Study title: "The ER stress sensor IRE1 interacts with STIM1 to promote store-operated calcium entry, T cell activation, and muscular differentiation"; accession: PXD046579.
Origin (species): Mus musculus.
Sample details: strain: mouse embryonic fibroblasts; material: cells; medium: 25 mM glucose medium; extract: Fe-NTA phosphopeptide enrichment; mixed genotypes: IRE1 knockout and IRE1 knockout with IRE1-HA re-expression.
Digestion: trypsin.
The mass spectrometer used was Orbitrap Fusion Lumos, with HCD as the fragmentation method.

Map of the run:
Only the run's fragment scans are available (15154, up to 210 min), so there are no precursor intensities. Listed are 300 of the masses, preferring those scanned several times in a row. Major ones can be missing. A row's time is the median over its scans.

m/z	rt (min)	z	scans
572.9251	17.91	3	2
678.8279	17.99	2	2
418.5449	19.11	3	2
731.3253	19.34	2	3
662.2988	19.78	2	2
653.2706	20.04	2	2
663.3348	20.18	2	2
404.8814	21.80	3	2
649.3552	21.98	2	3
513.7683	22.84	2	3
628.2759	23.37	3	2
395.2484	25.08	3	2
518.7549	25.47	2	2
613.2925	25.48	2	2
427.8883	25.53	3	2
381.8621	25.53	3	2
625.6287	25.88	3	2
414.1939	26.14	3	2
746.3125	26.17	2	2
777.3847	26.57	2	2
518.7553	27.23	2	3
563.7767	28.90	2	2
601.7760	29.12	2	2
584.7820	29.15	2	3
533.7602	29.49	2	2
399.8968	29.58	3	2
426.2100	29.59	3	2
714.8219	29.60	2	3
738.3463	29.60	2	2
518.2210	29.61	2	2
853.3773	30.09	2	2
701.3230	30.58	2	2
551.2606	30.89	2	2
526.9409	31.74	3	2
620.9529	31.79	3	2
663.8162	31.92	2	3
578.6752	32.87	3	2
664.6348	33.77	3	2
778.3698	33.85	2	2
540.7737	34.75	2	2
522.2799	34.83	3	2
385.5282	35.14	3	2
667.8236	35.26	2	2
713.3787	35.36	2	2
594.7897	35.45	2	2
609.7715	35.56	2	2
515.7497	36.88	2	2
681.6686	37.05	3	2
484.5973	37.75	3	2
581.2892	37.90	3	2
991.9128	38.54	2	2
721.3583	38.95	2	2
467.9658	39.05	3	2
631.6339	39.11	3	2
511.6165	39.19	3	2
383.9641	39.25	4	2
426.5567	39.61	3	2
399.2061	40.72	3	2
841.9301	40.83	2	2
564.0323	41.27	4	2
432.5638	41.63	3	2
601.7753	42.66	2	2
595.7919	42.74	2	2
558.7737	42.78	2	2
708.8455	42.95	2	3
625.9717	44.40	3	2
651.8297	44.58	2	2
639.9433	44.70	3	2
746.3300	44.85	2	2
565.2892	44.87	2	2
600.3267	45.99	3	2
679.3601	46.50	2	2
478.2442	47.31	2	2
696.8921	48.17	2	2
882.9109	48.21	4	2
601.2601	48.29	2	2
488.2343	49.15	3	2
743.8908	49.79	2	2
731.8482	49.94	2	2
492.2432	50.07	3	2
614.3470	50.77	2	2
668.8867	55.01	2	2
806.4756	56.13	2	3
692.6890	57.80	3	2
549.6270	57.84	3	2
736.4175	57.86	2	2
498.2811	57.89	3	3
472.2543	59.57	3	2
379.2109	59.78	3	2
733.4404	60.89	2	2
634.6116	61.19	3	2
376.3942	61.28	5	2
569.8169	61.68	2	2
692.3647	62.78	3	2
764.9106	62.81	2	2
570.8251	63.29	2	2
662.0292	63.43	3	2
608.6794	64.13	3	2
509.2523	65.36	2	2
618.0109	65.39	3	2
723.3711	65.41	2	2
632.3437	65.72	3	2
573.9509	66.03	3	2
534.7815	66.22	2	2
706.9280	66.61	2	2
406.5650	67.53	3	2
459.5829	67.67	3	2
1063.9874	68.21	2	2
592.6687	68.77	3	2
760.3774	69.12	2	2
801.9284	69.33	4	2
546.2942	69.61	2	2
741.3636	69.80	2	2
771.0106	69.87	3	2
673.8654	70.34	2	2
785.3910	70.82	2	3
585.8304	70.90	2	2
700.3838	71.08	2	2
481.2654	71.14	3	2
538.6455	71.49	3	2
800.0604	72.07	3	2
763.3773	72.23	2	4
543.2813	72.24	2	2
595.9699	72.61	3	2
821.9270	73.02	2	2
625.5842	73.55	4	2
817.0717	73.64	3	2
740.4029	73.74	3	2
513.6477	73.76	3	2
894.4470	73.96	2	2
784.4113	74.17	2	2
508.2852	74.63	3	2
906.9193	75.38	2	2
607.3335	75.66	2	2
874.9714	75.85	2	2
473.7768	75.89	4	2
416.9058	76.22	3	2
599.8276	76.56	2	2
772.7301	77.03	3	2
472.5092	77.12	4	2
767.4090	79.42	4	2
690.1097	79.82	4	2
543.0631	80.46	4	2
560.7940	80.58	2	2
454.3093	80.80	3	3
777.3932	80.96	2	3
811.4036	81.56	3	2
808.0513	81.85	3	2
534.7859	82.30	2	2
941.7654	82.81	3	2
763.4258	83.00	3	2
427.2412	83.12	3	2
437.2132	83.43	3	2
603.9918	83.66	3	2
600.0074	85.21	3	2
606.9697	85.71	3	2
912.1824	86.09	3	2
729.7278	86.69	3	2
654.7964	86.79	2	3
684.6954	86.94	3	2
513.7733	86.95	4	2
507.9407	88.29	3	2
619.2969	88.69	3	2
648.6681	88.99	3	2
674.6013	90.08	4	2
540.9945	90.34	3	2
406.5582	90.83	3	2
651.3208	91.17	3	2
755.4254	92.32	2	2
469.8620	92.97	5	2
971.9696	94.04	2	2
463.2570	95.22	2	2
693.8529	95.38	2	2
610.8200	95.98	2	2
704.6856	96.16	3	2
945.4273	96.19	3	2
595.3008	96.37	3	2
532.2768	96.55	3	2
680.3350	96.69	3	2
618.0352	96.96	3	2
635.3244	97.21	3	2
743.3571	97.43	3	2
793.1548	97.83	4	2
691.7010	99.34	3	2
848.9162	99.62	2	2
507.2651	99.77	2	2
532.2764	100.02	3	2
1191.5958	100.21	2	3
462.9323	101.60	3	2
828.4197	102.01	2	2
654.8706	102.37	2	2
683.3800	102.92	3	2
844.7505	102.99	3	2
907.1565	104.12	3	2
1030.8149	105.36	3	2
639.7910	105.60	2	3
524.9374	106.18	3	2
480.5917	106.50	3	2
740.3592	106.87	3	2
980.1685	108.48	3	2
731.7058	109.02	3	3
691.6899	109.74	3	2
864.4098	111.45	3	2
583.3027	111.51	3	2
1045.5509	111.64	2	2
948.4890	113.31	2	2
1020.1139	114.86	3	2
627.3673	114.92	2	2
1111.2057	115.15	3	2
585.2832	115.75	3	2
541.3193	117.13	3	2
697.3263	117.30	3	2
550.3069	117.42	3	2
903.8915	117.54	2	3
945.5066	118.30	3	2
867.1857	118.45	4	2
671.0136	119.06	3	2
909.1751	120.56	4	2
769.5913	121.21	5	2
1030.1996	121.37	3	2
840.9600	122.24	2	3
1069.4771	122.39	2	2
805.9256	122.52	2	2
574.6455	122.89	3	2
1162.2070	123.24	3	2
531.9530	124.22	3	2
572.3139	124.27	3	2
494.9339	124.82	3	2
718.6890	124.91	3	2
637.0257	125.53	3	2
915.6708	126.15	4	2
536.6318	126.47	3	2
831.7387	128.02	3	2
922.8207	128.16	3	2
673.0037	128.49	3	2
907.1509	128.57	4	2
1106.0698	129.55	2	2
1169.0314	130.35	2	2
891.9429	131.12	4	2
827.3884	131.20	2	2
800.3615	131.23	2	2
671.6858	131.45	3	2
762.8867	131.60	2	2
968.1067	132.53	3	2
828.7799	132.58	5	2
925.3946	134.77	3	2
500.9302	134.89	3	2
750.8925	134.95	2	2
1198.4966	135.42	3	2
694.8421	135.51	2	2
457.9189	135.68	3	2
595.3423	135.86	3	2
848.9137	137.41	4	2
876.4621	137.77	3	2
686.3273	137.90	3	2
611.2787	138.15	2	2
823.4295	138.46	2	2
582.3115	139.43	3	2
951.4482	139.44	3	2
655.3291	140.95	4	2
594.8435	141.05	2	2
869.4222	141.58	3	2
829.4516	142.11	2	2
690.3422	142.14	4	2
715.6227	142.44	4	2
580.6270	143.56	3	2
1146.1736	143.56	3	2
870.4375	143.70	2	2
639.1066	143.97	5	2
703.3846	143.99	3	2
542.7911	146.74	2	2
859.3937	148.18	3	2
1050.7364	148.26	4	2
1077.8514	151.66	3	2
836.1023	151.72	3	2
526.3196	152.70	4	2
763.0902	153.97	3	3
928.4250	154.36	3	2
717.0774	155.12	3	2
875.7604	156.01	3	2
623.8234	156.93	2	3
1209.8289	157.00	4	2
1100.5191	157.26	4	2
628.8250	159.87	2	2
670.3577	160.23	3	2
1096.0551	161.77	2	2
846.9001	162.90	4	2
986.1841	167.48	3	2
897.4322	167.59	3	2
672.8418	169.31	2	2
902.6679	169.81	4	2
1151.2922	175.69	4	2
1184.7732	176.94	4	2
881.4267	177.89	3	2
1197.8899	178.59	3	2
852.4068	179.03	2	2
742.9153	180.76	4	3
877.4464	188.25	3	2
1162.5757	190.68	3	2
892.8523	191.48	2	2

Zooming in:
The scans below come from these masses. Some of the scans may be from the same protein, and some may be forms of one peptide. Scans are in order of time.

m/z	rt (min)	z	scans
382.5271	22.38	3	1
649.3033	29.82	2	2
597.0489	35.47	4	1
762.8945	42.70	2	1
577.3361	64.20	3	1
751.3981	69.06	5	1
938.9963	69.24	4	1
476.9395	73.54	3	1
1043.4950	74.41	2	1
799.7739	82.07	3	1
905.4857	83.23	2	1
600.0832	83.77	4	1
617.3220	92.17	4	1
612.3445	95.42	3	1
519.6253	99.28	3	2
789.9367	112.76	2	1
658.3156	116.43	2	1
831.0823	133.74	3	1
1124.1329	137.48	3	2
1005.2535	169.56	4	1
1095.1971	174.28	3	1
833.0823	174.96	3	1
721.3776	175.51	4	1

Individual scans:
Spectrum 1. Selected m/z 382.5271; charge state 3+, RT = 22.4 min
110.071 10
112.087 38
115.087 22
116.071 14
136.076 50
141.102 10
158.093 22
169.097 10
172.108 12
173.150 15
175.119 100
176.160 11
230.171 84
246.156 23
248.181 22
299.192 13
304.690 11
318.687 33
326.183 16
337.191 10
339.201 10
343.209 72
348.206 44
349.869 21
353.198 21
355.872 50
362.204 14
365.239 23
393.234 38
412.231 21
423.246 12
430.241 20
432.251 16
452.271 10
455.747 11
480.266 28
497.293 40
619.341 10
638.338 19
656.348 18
Best hit: [TMT6plex]-YSRS[Phospho]PAR
Assignment confidence: confident, 99%
Source protein: CLK4-associating serine/arginine rich protein (Clasrp, Q8CFC7)
Assigned peaks:
ion	m/z
immonium R-NH3	112.087
immonium Y	136.076
int. PA-CO	141.102
y1-NH3	158.093
int. PA	169.097
y3²⁺	172.108
y1	175.119
intact tag	230.171
y2	246.156
b3²⁺	318.687
y3-NH3	326.183
y3	343.209
precursor-H3PO4³⁺	349.869
b4-H3PO4²⁺	353.198
a1	365.239
b1	393.234
y4-H3PO4	412.231
a2	452.271
b2	480.266
b3-NH3	619.341

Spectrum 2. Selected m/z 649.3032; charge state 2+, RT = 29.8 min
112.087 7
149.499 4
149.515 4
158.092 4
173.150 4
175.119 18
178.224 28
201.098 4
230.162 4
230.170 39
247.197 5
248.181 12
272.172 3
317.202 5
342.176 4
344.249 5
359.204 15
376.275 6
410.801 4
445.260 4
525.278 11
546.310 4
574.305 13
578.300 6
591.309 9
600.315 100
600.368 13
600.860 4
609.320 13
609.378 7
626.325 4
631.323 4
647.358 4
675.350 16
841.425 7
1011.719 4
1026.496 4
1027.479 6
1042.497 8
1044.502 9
Best hit: [TMT6plex]-SQETPS[Phospho]PSR
Assignment confidence: confident, 99%
Source protein: Zinc finger and SCAN domain-containing protein 20 (Zscan20, B2KFW1)
Assigned peaks:
ion	m/z
immonium R-NH3	112.087
y1-NH3	158.092
y1	175.119
intact tag	230.170
b1	317.202
y3-NH3	342.176
y3	359.204
b2	445.260
y5-H3PO4	525.278
a3	546.310
b3	574.305
precursor-H3PO4²⁺	600.315
y6-H3PO4	626.325
a4	647.358
b4	675.350
b6-H3PO4	841.425

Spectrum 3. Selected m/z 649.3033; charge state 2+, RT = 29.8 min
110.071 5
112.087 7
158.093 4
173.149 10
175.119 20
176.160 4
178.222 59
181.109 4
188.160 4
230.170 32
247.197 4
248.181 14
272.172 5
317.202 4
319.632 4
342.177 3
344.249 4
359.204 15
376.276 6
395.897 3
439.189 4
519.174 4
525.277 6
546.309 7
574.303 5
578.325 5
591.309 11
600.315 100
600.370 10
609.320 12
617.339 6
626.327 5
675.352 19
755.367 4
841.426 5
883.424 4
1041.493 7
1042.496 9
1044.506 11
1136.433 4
The same precursor as scan 2 and at about the same time. Recurring here: scan 2's b1, b3, b4, y1 and y3.
Best hit: [TMT6plex]-SQETPS[Phospho]PSR
Assignment confidence: confident, 99%
Source protein: Zinc finger and SCAN domain-containing protein 20 (Zscan20, B2KFW1)
Assigned peaks:
ion	m/z
immonium R-NH3	112.087
y1-NH3	158.093
y1	175.119
intact tag	230.170
b1	317.202
y3-NH3	342.177
y3	359.204
y5-H3PO4	525.277
a3	546.309
b3	574.303
precursor-H3PO4²⁺	600.315
y6-H3PO4	626.327
b4	675.352
b6-H3PO4	841.426
y8-H3PO4	883.424

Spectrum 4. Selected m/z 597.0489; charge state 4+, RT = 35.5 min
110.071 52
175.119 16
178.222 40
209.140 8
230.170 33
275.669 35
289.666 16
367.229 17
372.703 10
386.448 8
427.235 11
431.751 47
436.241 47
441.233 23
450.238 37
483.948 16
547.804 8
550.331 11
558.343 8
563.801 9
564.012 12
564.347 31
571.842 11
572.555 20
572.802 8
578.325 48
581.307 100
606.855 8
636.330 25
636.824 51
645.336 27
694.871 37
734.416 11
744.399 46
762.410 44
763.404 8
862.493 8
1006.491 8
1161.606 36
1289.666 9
Best hit: [TMT6plex]-HAS[Phospho]APSHVQPSDSEK[TMT6plex]NR
Assignment confidence: confident, 98%
Source protein: TBC1 domain family member 4 (Tbc1d4, Q8BYJ6)
Assigned peaks:
ion	m/z
immonium H	110.071
y1	175.119
intact tag	230.170
b4-H3PO4²⁺	289.666
b1	367.229
y5²⁺	431.751
b7-H3PO4²⁺	450.238
b9-H3PO4²⁺	563.801
precursor-H3PO4⁴⁺	572.555
precursor-H3PO4⁴⁺ iso1	572.802
b4-H3PO4	578.325
y8²⁺	581.307
y9-H2O²⁺	636.330
y9-NH3²⁺	636.824
y9²⁺	645.336
y10²⁺	694.871
b6-H3PO4	762.410
y11²⁺	763.404
y5	862.493
y8	1161.606
y9	1289.666

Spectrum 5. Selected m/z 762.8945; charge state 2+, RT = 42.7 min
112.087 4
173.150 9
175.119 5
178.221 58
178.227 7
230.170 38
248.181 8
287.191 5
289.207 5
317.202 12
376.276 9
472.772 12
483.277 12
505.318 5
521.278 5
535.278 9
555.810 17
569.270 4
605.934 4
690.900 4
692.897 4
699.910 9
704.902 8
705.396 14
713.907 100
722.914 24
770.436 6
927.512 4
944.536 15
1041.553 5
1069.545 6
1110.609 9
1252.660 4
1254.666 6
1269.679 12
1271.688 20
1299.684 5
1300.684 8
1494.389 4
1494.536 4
Best hit: [TMT6plex]-SPS[Phospho]PGREEK[TMT6plex]
Assignment confidence: confident, 99%
Source protein: CLK4-associating serine/arginine rich protein (Clasrp, Q8CFC7)
Assigned peaks:
ion	m/z
immonium R-NH3	112.087
intact tag	230.170
a1	289.207
b1	317.202
y1	376.276
y6²⁺	472.772
b3-H3PO4	483.277
y2	505.318
y8-H3PO4²⁺	555.810
int. PGREE	569.270
precursor-H3PO4²⁺	713.907
y6-NH3	927.512
y6	944.536
y8-H3PO4	1110.609

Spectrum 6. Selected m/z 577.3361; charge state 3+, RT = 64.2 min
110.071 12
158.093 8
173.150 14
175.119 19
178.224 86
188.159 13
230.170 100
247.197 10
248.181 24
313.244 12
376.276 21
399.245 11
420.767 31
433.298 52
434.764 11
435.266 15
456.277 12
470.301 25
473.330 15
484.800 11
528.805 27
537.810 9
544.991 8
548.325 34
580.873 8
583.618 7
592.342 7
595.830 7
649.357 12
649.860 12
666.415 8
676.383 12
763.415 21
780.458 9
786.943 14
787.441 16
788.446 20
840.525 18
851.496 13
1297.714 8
Best hit: [TMT6plex]-SRPLNAVSQDGK[TMT6plex]
Assignment confidence: confident, 99%
Source protein: Y-box-binding protein 3 (Ybx3, Q9JKB3)
Assigned peaks:
ion	m/z
intact tag	230.170
y1	376.276
b5²⁺	399.245
y2	433.298
b6²⁺	434.764
b2-NH3	456.277
y3	548.325
b10²⁺	649.357
b10²⁺ iso1	649.860
b4-NH3	666.415
y4	676.383
y5	763.415
b5-NH3	780.458
b6-NH3	851.496
b10	1297.714

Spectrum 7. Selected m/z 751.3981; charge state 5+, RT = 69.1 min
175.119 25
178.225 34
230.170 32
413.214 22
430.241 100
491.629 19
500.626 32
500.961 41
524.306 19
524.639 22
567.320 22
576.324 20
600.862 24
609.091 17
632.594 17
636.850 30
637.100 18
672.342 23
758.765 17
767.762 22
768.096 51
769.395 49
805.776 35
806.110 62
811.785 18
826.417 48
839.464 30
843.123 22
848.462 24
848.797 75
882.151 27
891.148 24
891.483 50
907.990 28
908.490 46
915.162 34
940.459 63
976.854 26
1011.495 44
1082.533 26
Best hit: [TMT6plex]-GPARPRPAPAIGEAEDK[TMT6plex]ENQQAANGPNQPSAR
Assignment confidence: confident, 99%
Source protein: Y-box-binding protein 3 (Ybx3, Q9JKB3)
Assigned peaks:
ion	m/z
y1	175.119
intact tag	230.170
y4-NH3	413.214
y4	430.241
b13³⁺	500.626
b13³⁺ iso1	500.961
b14³⁺	524.306
b14³⁺ iso1	524.639
b15³⁺	567.320
b10²⁺	600.862
y6	672.342
b18³⁺	767.762
b18³⁺ iso1	768.096
y7	769.395
b19³⁺	805.776
b19³⁺ iso1	806.110
y8	826.417
b20³⁺	848.462
b21³⁺	891.148
b21³⁺ iso1	891.483
b16²⁺	907.990
b16²⁺ iso1	908.490
y9	940.459
y10	1011.495
y11	1082.533

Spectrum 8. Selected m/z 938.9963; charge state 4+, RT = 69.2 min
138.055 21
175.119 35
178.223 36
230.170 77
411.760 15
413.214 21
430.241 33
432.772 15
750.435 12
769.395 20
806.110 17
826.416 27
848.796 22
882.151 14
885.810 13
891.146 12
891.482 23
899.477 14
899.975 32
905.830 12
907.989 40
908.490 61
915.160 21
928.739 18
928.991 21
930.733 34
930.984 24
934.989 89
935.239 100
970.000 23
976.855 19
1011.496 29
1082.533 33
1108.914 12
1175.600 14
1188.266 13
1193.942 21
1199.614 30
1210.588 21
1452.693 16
The same neutral mass as scan 7, in a different charge state and at about the same time. Recurring here: scan 7's b16²⁺, b21³⁺, y1, y4, y7, y8, y10 and y11.
Best hit: [TMT6plex]-GPARPRPAPAIGEAEDK[TMT6plex]ENQQAANGPNQPSAR
Assignment confidence: fairly confident, 90%
Source protein: Y-box-binding protein 3 (Ybx3, Q9JKB3)
Assigned peaks:
ion	m/z
y1	175.119
intact tag	230.170
y4-NH3	413.214
y4	430.241
b6²⁺	432.772
b13²⁺	750.435
y7	769.395
y8	826.416
b21³⁺	891.146
b21³⁺ iso1	891.482
b16-NH3²⁺	899.477
b16²⁺	907.989
b16²⁺ iso1	908.490
y16²⁺	970.000
y10	1011.496
y11	1082.533
y12	1210.588
y14	1452.693

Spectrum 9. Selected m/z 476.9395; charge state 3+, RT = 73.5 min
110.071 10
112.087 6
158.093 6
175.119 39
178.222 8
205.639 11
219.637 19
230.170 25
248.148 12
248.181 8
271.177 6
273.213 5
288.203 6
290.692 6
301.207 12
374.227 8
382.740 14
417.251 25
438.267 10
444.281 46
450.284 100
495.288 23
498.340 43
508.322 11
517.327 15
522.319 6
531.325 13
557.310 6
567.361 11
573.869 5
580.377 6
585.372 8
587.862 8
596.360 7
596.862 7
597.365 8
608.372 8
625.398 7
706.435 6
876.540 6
Best hit: [TMT6plex]-AHGLRS[Phospho]PLLR
Assignment confidence: confident, 99%
Source protein: TBC1 domain family member 4 (Tbc1d4, Q8BYJ6)
Assigned peaks:
ion	m/z
immonium H	110.071
immonium R-NH3	112.087
y1-NH3	158.093
y1	175.119
b2²⁺	219.637
intact tag	230.170
b3²⁺	248.148
y2-NH3	271.177
a1	273.213
y2	288.203
b1	301.207
b5-NH3²⁺	374.227
b5²⁺	382.740
b6-H3PO4²⁺	417.251
b2	438.267
precursor-H3PO4³⁺	444.281
b3	495.288
y4	498.340
b8-H3PO4²⁺	522.319
y5-H3PO4	567.361
a4	580.377
b4	608.372

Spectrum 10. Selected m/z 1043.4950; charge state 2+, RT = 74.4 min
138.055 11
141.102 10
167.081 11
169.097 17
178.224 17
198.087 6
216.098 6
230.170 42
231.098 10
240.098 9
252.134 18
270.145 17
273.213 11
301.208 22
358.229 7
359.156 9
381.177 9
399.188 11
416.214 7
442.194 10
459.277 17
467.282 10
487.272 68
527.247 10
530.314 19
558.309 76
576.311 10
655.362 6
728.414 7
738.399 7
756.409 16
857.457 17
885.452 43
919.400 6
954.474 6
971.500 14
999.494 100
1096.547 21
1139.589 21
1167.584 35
Best hit: [TMT6plex]-AGEAPTENPAPATEQSSAE
Assignment confidence: confident, 99%
Source protein: Y-box-binding protein 3 (Ybx3, Q9JKB3)
Assigned peaks:
ion	m/z
int. AP-CO	141.102
int. AP	169.097
int. QS-H2O	198.087
int. QS	216.098
intact tag	230.170
int. TE	231.098
int. APT-H2O	252.134
int. APT	270.145
a1	273.213
b1	301.208
b2	358.229
int. TEQ	359.156
int. EAPT	399.188
int. PTEN	442.194
a3	459.277
b3	487.272
int. PATEQ	527.247
a4	530.314
b4	558.309
b5	655.362
a6	728.414
b6-H2O	738.399
b6	756.409
a7	857.457
b7	885.452
y9	919.400
a8	971.500
b8	999.494
b9	1096.547
a10	1139.589
b10	1167.584

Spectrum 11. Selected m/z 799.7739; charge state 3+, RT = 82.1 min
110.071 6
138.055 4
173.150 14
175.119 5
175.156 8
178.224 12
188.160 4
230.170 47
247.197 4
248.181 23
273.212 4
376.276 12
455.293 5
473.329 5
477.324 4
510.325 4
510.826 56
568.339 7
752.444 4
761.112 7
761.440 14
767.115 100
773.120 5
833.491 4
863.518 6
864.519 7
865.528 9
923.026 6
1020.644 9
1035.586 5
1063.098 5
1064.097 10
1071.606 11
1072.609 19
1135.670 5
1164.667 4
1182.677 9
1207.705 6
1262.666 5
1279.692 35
Best hit: [TMT6plex]-S[Phospho]RPLNAVSQDGK[TMT6plex]ETK[TMT6plex]
Assignment confidence: leaning, 80%
Lower-ranked matches: [TMT6plex]-SRPLNAVS[Phospho]QDGK[TMT6plex]ETK[TMT6plex] - doubtful, 10%
The fragments leave the site open.
Source protein: Y-box-binding protein 3 (Ybx3, Q9JKB3)
Assigned peaks, assuming the first:
ion	m/z
intact tag	230.170
y1	376.276
b2-H3PO4	455.293
y2	477.324
y5²⁺	510.826
y6²⁺	568.339
precursor-H3PO4³⁺	767.115
y13²⁺	923.026
y5	1020.644
y6	1135.670
b9-H3PO4	1164.667
b10-H3PO4	1279.692

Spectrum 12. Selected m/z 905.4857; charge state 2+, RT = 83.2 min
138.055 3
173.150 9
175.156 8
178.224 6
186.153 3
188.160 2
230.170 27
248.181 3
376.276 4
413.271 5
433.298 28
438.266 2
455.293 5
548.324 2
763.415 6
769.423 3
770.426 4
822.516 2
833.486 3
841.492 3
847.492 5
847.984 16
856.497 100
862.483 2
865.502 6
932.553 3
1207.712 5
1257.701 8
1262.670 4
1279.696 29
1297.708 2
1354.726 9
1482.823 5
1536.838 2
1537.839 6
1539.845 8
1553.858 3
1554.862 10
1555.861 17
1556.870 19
Relative to scan 6, this peptide measures about 79.97 Da heavier. Shared peaks include scan 6's y1, y2 and y3.
Best hit: [TMT6plex]-S[Phospho]RPLNAVSQDGK[TMT6plex]
Assignment confidence: confident, 99%
Source protein: Y-box-binding protein 3 (Ybx3, Q9JKB3)
Assigned peaks:
ion	m/z
intact tag	230.170
y1	376.276
y2	433.298
b2-H3PO4	455.293
y3	548.324
precursor-H3PO4²⁺	856.497
y6	862.483
y10	1257.701
b10-H3PO4	1279.696

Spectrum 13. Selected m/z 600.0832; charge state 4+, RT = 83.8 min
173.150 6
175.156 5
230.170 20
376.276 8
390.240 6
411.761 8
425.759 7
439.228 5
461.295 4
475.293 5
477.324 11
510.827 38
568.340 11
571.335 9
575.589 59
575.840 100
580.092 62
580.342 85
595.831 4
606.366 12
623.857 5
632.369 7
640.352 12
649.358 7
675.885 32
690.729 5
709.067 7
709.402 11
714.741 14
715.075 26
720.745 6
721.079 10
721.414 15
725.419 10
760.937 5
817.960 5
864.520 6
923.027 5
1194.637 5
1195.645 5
Best hit: [TMT6plex]-S[Phospho]RPLNAVSQDGK[TMT6plex]ETK[TMT6plex]
Assignment confidence: confident, 99%
Source protein: Y-box-binding protein 3 (Ybx3, Q9JKB3)
Assigned peaks:
ion	m/z
intact tag	230.170
y1	376.276
b5-H3PO4²⁺	390.240
b6-H3PO4²⁺	425.759
b5²⁺	439.228
b7-H3PO4²⁺	475.293
y2	477.324
y5²⁺	510.827
y6²⁺	568.340
precursor-H3PO4⁴⁺	575.589
precursor-H3PO4⁴⁺ iso1	575.840
precursor-NH3⁴⁺	595.831
y3	606.366
y7-NH3²⁺	623.857
y7²⁺	632.369
b10-H3PO4²⁺	640.352
y8²⁺	675.885
y9²⁺	725.419
y10²⁺	760.937
y11²⁺	817.960
y13²⁺	923.027

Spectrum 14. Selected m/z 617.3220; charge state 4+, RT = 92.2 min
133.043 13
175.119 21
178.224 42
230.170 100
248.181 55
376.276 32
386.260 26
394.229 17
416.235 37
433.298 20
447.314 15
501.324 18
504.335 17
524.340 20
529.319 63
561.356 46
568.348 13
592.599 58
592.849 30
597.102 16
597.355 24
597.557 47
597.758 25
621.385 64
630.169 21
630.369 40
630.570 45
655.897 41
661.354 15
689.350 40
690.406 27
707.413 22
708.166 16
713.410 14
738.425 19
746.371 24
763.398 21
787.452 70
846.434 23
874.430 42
Best hit: [TMT6plex]-EGLC[Carbamidomethyl]GQPSS[Phospho]PK[TMT6plex]PEGAGK[TMT6plex]
Assignment confidence: fairly confident, 95%
Source protein: TNFAIP3-interacting protein 1 (Tnip1, Q9WUU8)
Assigned peaks:
ion	m/z
immonium C(cam)	133.043
intact tag	230.170
y1	376.276
y6²⁺	394.229
b2	416.235
y2	433.298
a3	501.324
y3	504.335
b3	529.319
y4	561.356
y8²⁺	621.385
y9-H3PO4²⁺	655.897
a4	661.354
b4	689.350
y5	690.406
b5	746.371
y6	787.452
a6	846.434
b6	874.430

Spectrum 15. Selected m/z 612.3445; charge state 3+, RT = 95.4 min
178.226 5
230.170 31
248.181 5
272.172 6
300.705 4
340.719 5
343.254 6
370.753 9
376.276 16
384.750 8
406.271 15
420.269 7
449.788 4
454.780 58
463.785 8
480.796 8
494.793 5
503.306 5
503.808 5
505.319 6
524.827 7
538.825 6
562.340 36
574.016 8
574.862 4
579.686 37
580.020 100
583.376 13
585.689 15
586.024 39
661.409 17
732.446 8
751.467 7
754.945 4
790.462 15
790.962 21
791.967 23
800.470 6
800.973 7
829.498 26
Best hit: [TMT6plex]-LTRPAAS[Phospho]PAVGEK[TMT6plex]
Assignment confidence: confident, 99%
Source protein: CLK4-associating serine/arginine rich protein (Clasrp, Q8CFC7)
Assigned peaks:
ion	m/z
intact tag	230.170
b3²⁺	300.705
b4-NH3²⁺	340.719
b1	343.254
y1	376.276
b5²⁺	384.750
b6²⁺	420.269
b7-H3PO4²⁺	454.780
b8-H3PO4²⁺	503.306
b8-H3PO4²⁺ iso1	503.808
y2	505.319
b9-H3PO4²⁺	538.825
y3	562.340
precursor-H3PO4³⁺	579.686
b3-NH3	583.376
y4	661.409
y5	732.446
b5-NH3	751.467
y6	829.498

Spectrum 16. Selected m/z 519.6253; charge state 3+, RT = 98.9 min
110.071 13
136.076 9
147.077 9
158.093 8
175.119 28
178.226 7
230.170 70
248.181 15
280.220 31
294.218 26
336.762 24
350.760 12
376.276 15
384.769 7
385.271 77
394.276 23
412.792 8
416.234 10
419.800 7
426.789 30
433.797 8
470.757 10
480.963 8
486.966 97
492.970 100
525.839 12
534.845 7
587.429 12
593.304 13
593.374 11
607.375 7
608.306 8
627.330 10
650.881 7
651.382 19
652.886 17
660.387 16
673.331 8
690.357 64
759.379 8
Best hit: [TMT6plex]-K[TMT6plex]IS[Phospho]PPSYAR
Assignment confidence: confident, 99%
Source protein: CLK4-associating serine/arginine rich protein (Clasrp, Q8CFC7)
Assigned peaks:
ion	m/z
immonium Y	136.076
y1-NH3	158.093
y1	175.119
intact tag	230.170
b1²⁺	294.218
b2²⁺	350.760
b3-H3PO4²⁺	385.271
b4-H3PO4²⁺	433.797
precursor-H3PO4³⁺	486.966
b6-H3PO4²⁺	525.839
b1	587.429
y5	593.304
b7-H3PO4²⁺	607.375
y6-NH3	673.331
y6	690.357
y7-H3PO4	759.379

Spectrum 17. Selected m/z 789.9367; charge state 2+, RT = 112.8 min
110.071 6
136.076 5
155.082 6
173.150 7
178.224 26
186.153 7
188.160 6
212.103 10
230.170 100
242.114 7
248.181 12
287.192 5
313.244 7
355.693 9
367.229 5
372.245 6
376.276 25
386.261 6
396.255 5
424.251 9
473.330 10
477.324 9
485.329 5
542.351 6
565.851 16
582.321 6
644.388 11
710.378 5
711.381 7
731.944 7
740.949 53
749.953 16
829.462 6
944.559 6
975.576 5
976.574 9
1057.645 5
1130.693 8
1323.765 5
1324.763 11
Best hit: [TMT6plex]-GHLS[Phospho]EGLVTK[TMT6plex]
Assignment confidence: fairly confident, 95%
Source protein: Mitogen-activated protein kinase 6 (Mapk6, Q61532)
Assigned peaks:
ion	m/z
immonium H	110.071
intact tag	230.170
b1	287.192
y1	376.276
a2	396.255
b2	424.251
y2	477.324
precursor-H3PO4²⁺	740.949
y7-H3PO4	944.559
y8-H3PO4	1057.645

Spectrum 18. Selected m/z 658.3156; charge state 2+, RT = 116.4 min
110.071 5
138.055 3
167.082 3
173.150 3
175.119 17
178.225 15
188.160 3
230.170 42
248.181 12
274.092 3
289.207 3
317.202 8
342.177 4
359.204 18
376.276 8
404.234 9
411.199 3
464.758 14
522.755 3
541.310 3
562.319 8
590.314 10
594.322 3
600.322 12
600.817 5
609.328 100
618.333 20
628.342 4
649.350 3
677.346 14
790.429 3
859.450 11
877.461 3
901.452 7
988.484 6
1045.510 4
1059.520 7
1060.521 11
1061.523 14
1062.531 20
Best hit: [TMT6plex]-SSWSLS[Phospho]PSR
Assignment confidence: confident, 98%
Source protein: CLK4-associating serine/arginine rich protein (Clasrp, Q8CFC7)
Assigned peaks:
ion	m/z
y1	175.119
intact tag	230.170
a1	289.207
b1	317.202
y3-NH3	342.177
y3	359.204
b2	404.234
y5-H3PO4	541.310
a3	562.319
b3	590.314
precursor-H3PO4²⁺	609.328
y6-H3PO4	628.342
a4	649.350
b4	677.346
b5	790.429
b6-H3PO4	859.450
y8-H3PO4	901.452

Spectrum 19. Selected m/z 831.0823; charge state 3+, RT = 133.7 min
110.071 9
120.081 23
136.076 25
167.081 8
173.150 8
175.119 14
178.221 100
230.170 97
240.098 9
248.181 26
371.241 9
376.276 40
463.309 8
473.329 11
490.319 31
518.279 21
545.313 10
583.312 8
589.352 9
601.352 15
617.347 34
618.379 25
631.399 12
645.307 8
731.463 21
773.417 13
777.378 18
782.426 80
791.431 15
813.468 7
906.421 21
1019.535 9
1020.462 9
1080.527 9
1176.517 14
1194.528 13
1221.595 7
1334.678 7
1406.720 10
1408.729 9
Best hit: [TMT6plex]-NSSVC[Carbamidomethyl]ENSSYFQQLQNK[TMT6plex]
Assignment confidence: confident, 99%
Source protein: 7-methylguanosine phosphate-specific 5'-nucleotidase (Nt5c3b, Q3UFY7)
Assigned peaks:
ion	m/z
immonium F	120.081
immonium Y	136.076
intact tag	230.170
y1	376.276
y2	490.319
b3	518.279
a4	589.352
y3-NH3	601.352
b4	617.347
y3	618.379
y4	731.463
b5	777.378
b6	906.421
b7	1020.462
b9-H2O	1176.517
b9	1194.528

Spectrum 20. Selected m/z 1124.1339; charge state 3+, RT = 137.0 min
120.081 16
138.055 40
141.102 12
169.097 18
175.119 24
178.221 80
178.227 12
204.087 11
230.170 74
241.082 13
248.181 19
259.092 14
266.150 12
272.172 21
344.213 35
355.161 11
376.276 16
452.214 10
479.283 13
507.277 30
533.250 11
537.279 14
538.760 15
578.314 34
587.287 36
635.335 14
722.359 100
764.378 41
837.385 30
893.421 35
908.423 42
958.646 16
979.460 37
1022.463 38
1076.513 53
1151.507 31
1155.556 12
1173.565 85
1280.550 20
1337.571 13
Best hit: [TMT6plex]-NYAGEEEEEGSGSS[Phospho]EGFEPPAADGQFSGAR
Assignment confidence: tentative, 40%
Lower-ranked matches: [TMT6plex]-NYAGEEEEEGSGS[Phospho]SEGFEPPAADGQFSGAR - doubtful, 35%; [TMT6plex]-NYAGEEEEEGS[Phospho]GSSEGFEPPAADGQFSGAR - doubtful, 25%
The fragments leave the site open.
Source protein: Y-box-binding protein 3 (Ybx3, Q9JKB3)
Assigned peaks, assuming the first:
ion	m/z
immonium F	120.081
int. PA-CO	141.102
int. PA	169.097
y1	175.119
intact tag	230.170
int. EE-H2O	241.082
int. EE	259.092
int. PPA	266.150
b1	344.213
int. PAAD	355.161
int. PPAAD	452.214
a2	479.283
b2	507.277
y5	537.279
y11²⁺	538.760
b3	578.314
y12²⁺	587.287
b4	635.335
y7	722.359
b5	764.378
y8	837.385
b6	893.421
y9	908.423
y10	979.460
b7	1022.463
y11	1076.513
b8	1151.507
y12-H2O	1155.556
y12	1173.565
b9	1280.550
b10	1337.571

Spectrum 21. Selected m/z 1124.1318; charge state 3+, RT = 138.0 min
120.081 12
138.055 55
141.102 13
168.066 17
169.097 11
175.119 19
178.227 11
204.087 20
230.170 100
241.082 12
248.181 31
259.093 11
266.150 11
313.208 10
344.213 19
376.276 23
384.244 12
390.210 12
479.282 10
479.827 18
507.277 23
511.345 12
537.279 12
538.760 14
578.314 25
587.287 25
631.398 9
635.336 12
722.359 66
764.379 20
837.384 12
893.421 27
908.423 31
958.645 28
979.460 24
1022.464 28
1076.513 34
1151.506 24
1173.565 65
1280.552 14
Best hit: [TMT6plex]-NYAGEEEEEGS[Phospho]GSSEGFEPPAADGQFSGAR
Assignment confidence: doubtful, 35%
Lower-ranked matches: [TMT6plex]-NYAGEEEEEGSGSS[Phospho]EGFEPPAADGQFSGAR - doubtful, 35%; [TMT6plex]-NYAGEEEEEGSGS[Phospho]SEGFEPPAADGQFSGAR - doubtful, 30%
The fragments leave the site open.
Source protein: Y-box-binding protein 3 (Ybx3, Q9JKB3)
Assigned peaks, assuming the first:
ion	m/z
immonium F	120.081
int. PA-CO	141.102
int. PA	169.097
y1	175.119
intact tag	230.170
int. EE-H2O	241.082
int. EE	259.093
int. PPA	266.150
b1	344.213
y4	390.210
a2	479.282
b2	507.277
y5	537.279
y11²⁺	538.760
b3	578.314
y12²⁺	587.287
b4	635.336
y7	722.359
b5	764.379
y8	837.384
b6	893.421
y9	908.423
y10	979.460
b7	1022.464
y11	1076.513
b8	1151.506
y12	1173.565
b9	1280.552

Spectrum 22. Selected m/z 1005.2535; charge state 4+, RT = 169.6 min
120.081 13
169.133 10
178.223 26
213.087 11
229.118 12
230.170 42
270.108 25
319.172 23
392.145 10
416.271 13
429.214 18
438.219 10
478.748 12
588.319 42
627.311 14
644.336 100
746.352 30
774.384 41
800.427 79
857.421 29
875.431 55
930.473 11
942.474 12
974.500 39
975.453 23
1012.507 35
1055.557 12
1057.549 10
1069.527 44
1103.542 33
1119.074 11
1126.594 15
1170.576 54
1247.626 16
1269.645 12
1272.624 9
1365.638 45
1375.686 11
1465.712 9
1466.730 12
Best hit: [TMT6plex]-SVGDGETVEFDVVEGEK[TMT6plex]GAEAANVTGPDGVPVEGSR
Assignment confidence: fairly confident, 90%
Source protein: Y-box-binding protein 3 (Ybx3, Q9JKB3)
Assigned peaks:
ion	m/z
immonium F	120.081
int. PD	213.087
int. VE	229.118
intact tag	230.170
int. GPD	270.108
y3	319.172
int. EFD	392.145
b2	416.271
b4	588.319
y6-NH3	627.311
y6	644.336
b6	774.384
y8	800.427
b7-H2O	857.421
b7	875.431
b8	974.500
y10	1012.507
y11	1069.527
b9	1103.542
y12	1170.576
y13	1269.645
b11	1365.638
y26-H2O²⁺	1375.686
b25-NH3²⁺	1466.730

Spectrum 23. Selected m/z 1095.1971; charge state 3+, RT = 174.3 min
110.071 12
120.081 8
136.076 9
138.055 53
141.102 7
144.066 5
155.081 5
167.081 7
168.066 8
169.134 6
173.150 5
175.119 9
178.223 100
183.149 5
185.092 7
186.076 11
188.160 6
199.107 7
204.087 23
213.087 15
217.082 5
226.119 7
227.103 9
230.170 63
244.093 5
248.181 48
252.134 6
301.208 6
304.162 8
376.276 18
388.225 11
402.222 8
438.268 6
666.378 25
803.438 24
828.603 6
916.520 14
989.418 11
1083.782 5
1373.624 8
Best hit: [TMT6plex]-AHLDHIPDYTPPLLTTIS[Phospho]PEQESDER
Assignment confidence: tentative, 60%
Lower-ranked matches: [TMT6plex]-AHLDHIPDYTPPLLT[Phospho]TISPEQESDER - doubtful, 10%; [TMT6plex]-AHLDHIPDYTPPLLTT[Phospho]ISPEQESDER - doubtful, 10%; [TMT6plex]-AHLDHIPDYT[Phospho]PPLLTTISPEQESDER - doubtful, 5%; other - doubtful, 15%
The fragments leave the site open.
Source protein: CLK4-associating serine/arginine rich protein (Clasrp, Q8CFC7), if the peptide is right
Assigned peaks, assuming the first:
ion	m/z
immonium H	110.071
immonium Y	136.076
y1	175.119
intact tag	230.170
b1	301.208
y2	304.162
b5²⁺	402.222
b2	438.268
b4	666.378
b5	803.438
b6	916.520
y8	989.418
y12-H3PO4	1373.624

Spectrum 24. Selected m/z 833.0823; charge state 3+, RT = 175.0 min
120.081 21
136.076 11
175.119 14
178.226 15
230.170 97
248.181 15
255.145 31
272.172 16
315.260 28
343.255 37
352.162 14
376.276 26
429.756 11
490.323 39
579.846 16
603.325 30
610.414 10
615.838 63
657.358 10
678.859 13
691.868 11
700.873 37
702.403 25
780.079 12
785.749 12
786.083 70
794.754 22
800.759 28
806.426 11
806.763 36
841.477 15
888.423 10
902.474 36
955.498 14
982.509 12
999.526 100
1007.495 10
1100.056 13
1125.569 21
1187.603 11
Best hit: [TMT6plex]-IFPDRLSGDTS[Phospho]PPTTPSFPR
Assignment confidence: tentative, 50%
Lower-ranked matches: [TMT6plex]-IFPDRLSGDT[Phospho]SPPTTPSFPR - tentative, 40%; [TMT6plex]-IFPDRLS[Phospho]GDTSPPTTPSFPR - doubtful, 10%
The fragments leave the site open.
Source protein: Lethal(3)malignant brain tumor-like protein 3 (L3mbtl3, Q8BLB7)
Assigned peaks, assuming the first:
ion	m/z
immonium F	120.081
y1	175.119
intact tag	230.170
y2-NH3	255.145
y2	272.172
a1	315.260
b1	343.255
b5²⁺	429.756
b2	490.323
y5	603.325
b9²⁺	615.838
b10-H2O²⁺	657.358
b11-H3PO4²⁺	700.873
b4	702.403
b5-NH3	841.477
y8	902.474
y9-NH3	982.509
y9	999.526

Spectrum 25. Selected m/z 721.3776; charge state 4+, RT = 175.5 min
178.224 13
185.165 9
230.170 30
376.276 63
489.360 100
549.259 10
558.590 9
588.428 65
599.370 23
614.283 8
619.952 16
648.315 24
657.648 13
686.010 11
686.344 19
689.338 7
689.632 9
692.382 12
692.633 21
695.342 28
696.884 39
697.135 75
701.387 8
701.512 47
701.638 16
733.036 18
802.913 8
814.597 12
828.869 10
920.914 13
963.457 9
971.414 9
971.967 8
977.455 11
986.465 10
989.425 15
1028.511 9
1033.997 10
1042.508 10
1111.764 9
Best hit: [TMT6plex]-T[Phospho]SSEEEDNRREEPSLLLVLK[TMT6plex]
Assignment confidence: doubtful, 35%
Lower-ranked matches: [TMT6plex]-TS[Phospho]SEEEDNRREEPSLLLVLK[TMT6plex] - doubtful, 30%; [TMT6plex]-TSS[Phospho]EEEDNRREEPSLLLVLK[TMT6plex] - doubtful, 20%
The fragments leave the site open.
Source protein: Inositol hexakisphosphate and diphosphoinositol-pentakisphosphate kinase 2 (Ppip5k2, Q6ZQB6)
Assigned peaks, assuming the first:
ion	m/z
intact tag	230.170
y1	376.276
y2	489.360
y3	588.428
y13³⁺	599.370
precursor-H3PO4⁴⁺	696.884
precursor-H3PO4⁴⁺ iso1	697.135
y4	701.512
y5	814.597
b7-H3PO4	989.425
b16-H3PO4²⁺	1042.508
y8	1111.764

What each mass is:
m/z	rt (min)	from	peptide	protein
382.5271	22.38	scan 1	[TMT6plex]-YSRS[Phospho]PAR	Clasrp
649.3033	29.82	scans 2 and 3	[TMT6plex]-SQETPS[Phospho]PSR	Zscan20
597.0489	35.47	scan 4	[TMT6plex]-HAS[Phospho]APSHVQPSDSEK[TMT6plex]NR	Tbc1d4
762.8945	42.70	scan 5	[TMT6plex]-SPS[Phospho]PGREEK[TMT6plex]	Clasrp
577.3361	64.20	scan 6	[TMT6plex]-SRPLNAVSQDGK[TMT6plex]	Ybx3
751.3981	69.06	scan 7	[TMT6plex]-GPARPRPAPAIGEAEDK[TMT6plex]ENQQAANGPNQPSAR	Ybx3
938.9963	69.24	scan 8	[TMT6plex]-GPARPRPAPAIGEAEDK[TMT6plex]ENQQAANGPNQPSAR	Ybx3
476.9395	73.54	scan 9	[TMT6plex]-AHGLRS[Phospho]PLLR	Tbc1d4
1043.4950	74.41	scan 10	[TMT6plex]-AGEAPTENPAPATEQSSAE	Ybx3
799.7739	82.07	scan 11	[TMT6plex]-S[Phospho]RPLNAVSQDGK[TMT6plex]ETK[TMT6plex] (site uncertain)	Ybx3
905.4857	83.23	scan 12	[TMT6plex]-S[Phospho]RPLNAVSQDGK[TMT6plex]	Ybx3
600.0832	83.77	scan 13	[TMT6plex]-S[Phospho]RPLNAVSQDGK[TMT6plex]ETK[TMT6plex]	Ybx3
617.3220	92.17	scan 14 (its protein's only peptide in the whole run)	[TMT6plex]-EGLC[Carbamidomethyl]GQPSS[Phospho]PK[TMT6plex]PEGAGK[TMT6plex]	Tnip1 (rests on one peptide)
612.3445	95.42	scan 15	[TMT6plex]-LTRPAAS[Phospho]PAVGEK[TMT6plex]	Clasrp
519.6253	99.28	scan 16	[TMT6plex]-K[TMT6plex]IS[Phospho]PPSYAR	Clasrp
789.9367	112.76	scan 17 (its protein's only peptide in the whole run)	[TMT6plex]-GHLS[Phospho]EGLVTK[TMT6plex]	Mapk6 (rests on one peptide)
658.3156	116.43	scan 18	[TMT6plex]-SSWSLS[Phospho]PSR	Clasrp
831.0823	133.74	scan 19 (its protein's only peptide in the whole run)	[TMT6plex]-NSSVC[Carbamidomethyl]ENSSYFQQLQNK[TMT6plex]	Nt5c3b (rests on one peptide)
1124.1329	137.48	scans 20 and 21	[TMT6plex]-NYAGEEEEEGSGSS[Phospho]EGFEPPAADGQFSGAR (site uncertain)	Ybx3
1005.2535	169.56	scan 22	[TMT6plex]-SVGDGETVEFDVVEGEK[TMT6plex]GAEAANVTGPDGVPVEGSR	Ybx3
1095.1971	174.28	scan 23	[TMT6plex]-AHLDHIPDYTPPLLTTIS[Phospho]PEQESDER (uncertain)	Clasrp, if the peptide is right
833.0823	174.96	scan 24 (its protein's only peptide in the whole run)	[TMT6plex]-IFPDRLSGDTS[Phospho]PPTTPSFPR (site uncertain)	L3mbtl3 (rests on one peptide)
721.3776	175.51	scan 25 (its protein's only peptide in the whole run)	[TMT6plex]-T[Phospho]SSEEEDNRREEPSLLLVLK[TMT6plex] (site uncertain)	Ppip5k2 (rests on one peptide)

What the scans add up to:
- Scans 1, 5, 15, 16 and 18: 5 peptides of CLK4-associating serine/arginine rich protein (Clasrp, Q8CFC7). These scans cover residues 283-291, 317-325, 447-453, 490-498 and 535-547 of its 668 residues. Scan 23 may belong here too.
- Scans 4 and 9: 2 peptides of TBC1 domain family member 4 (Tbc1d4, Q8BYJ6). These scans cover residues 346-362 and 668-677 of its 1307 residues.
- Scans 6, 7, 8, 10, 11, 12, 13, 20, 21 and 22: 6 peptides of Y-box-binding protein 3 (Ybx3, Q9JKB3). These scans cover residues 126-161, 183-212, 284-315 and 328-361 of its 361 residues.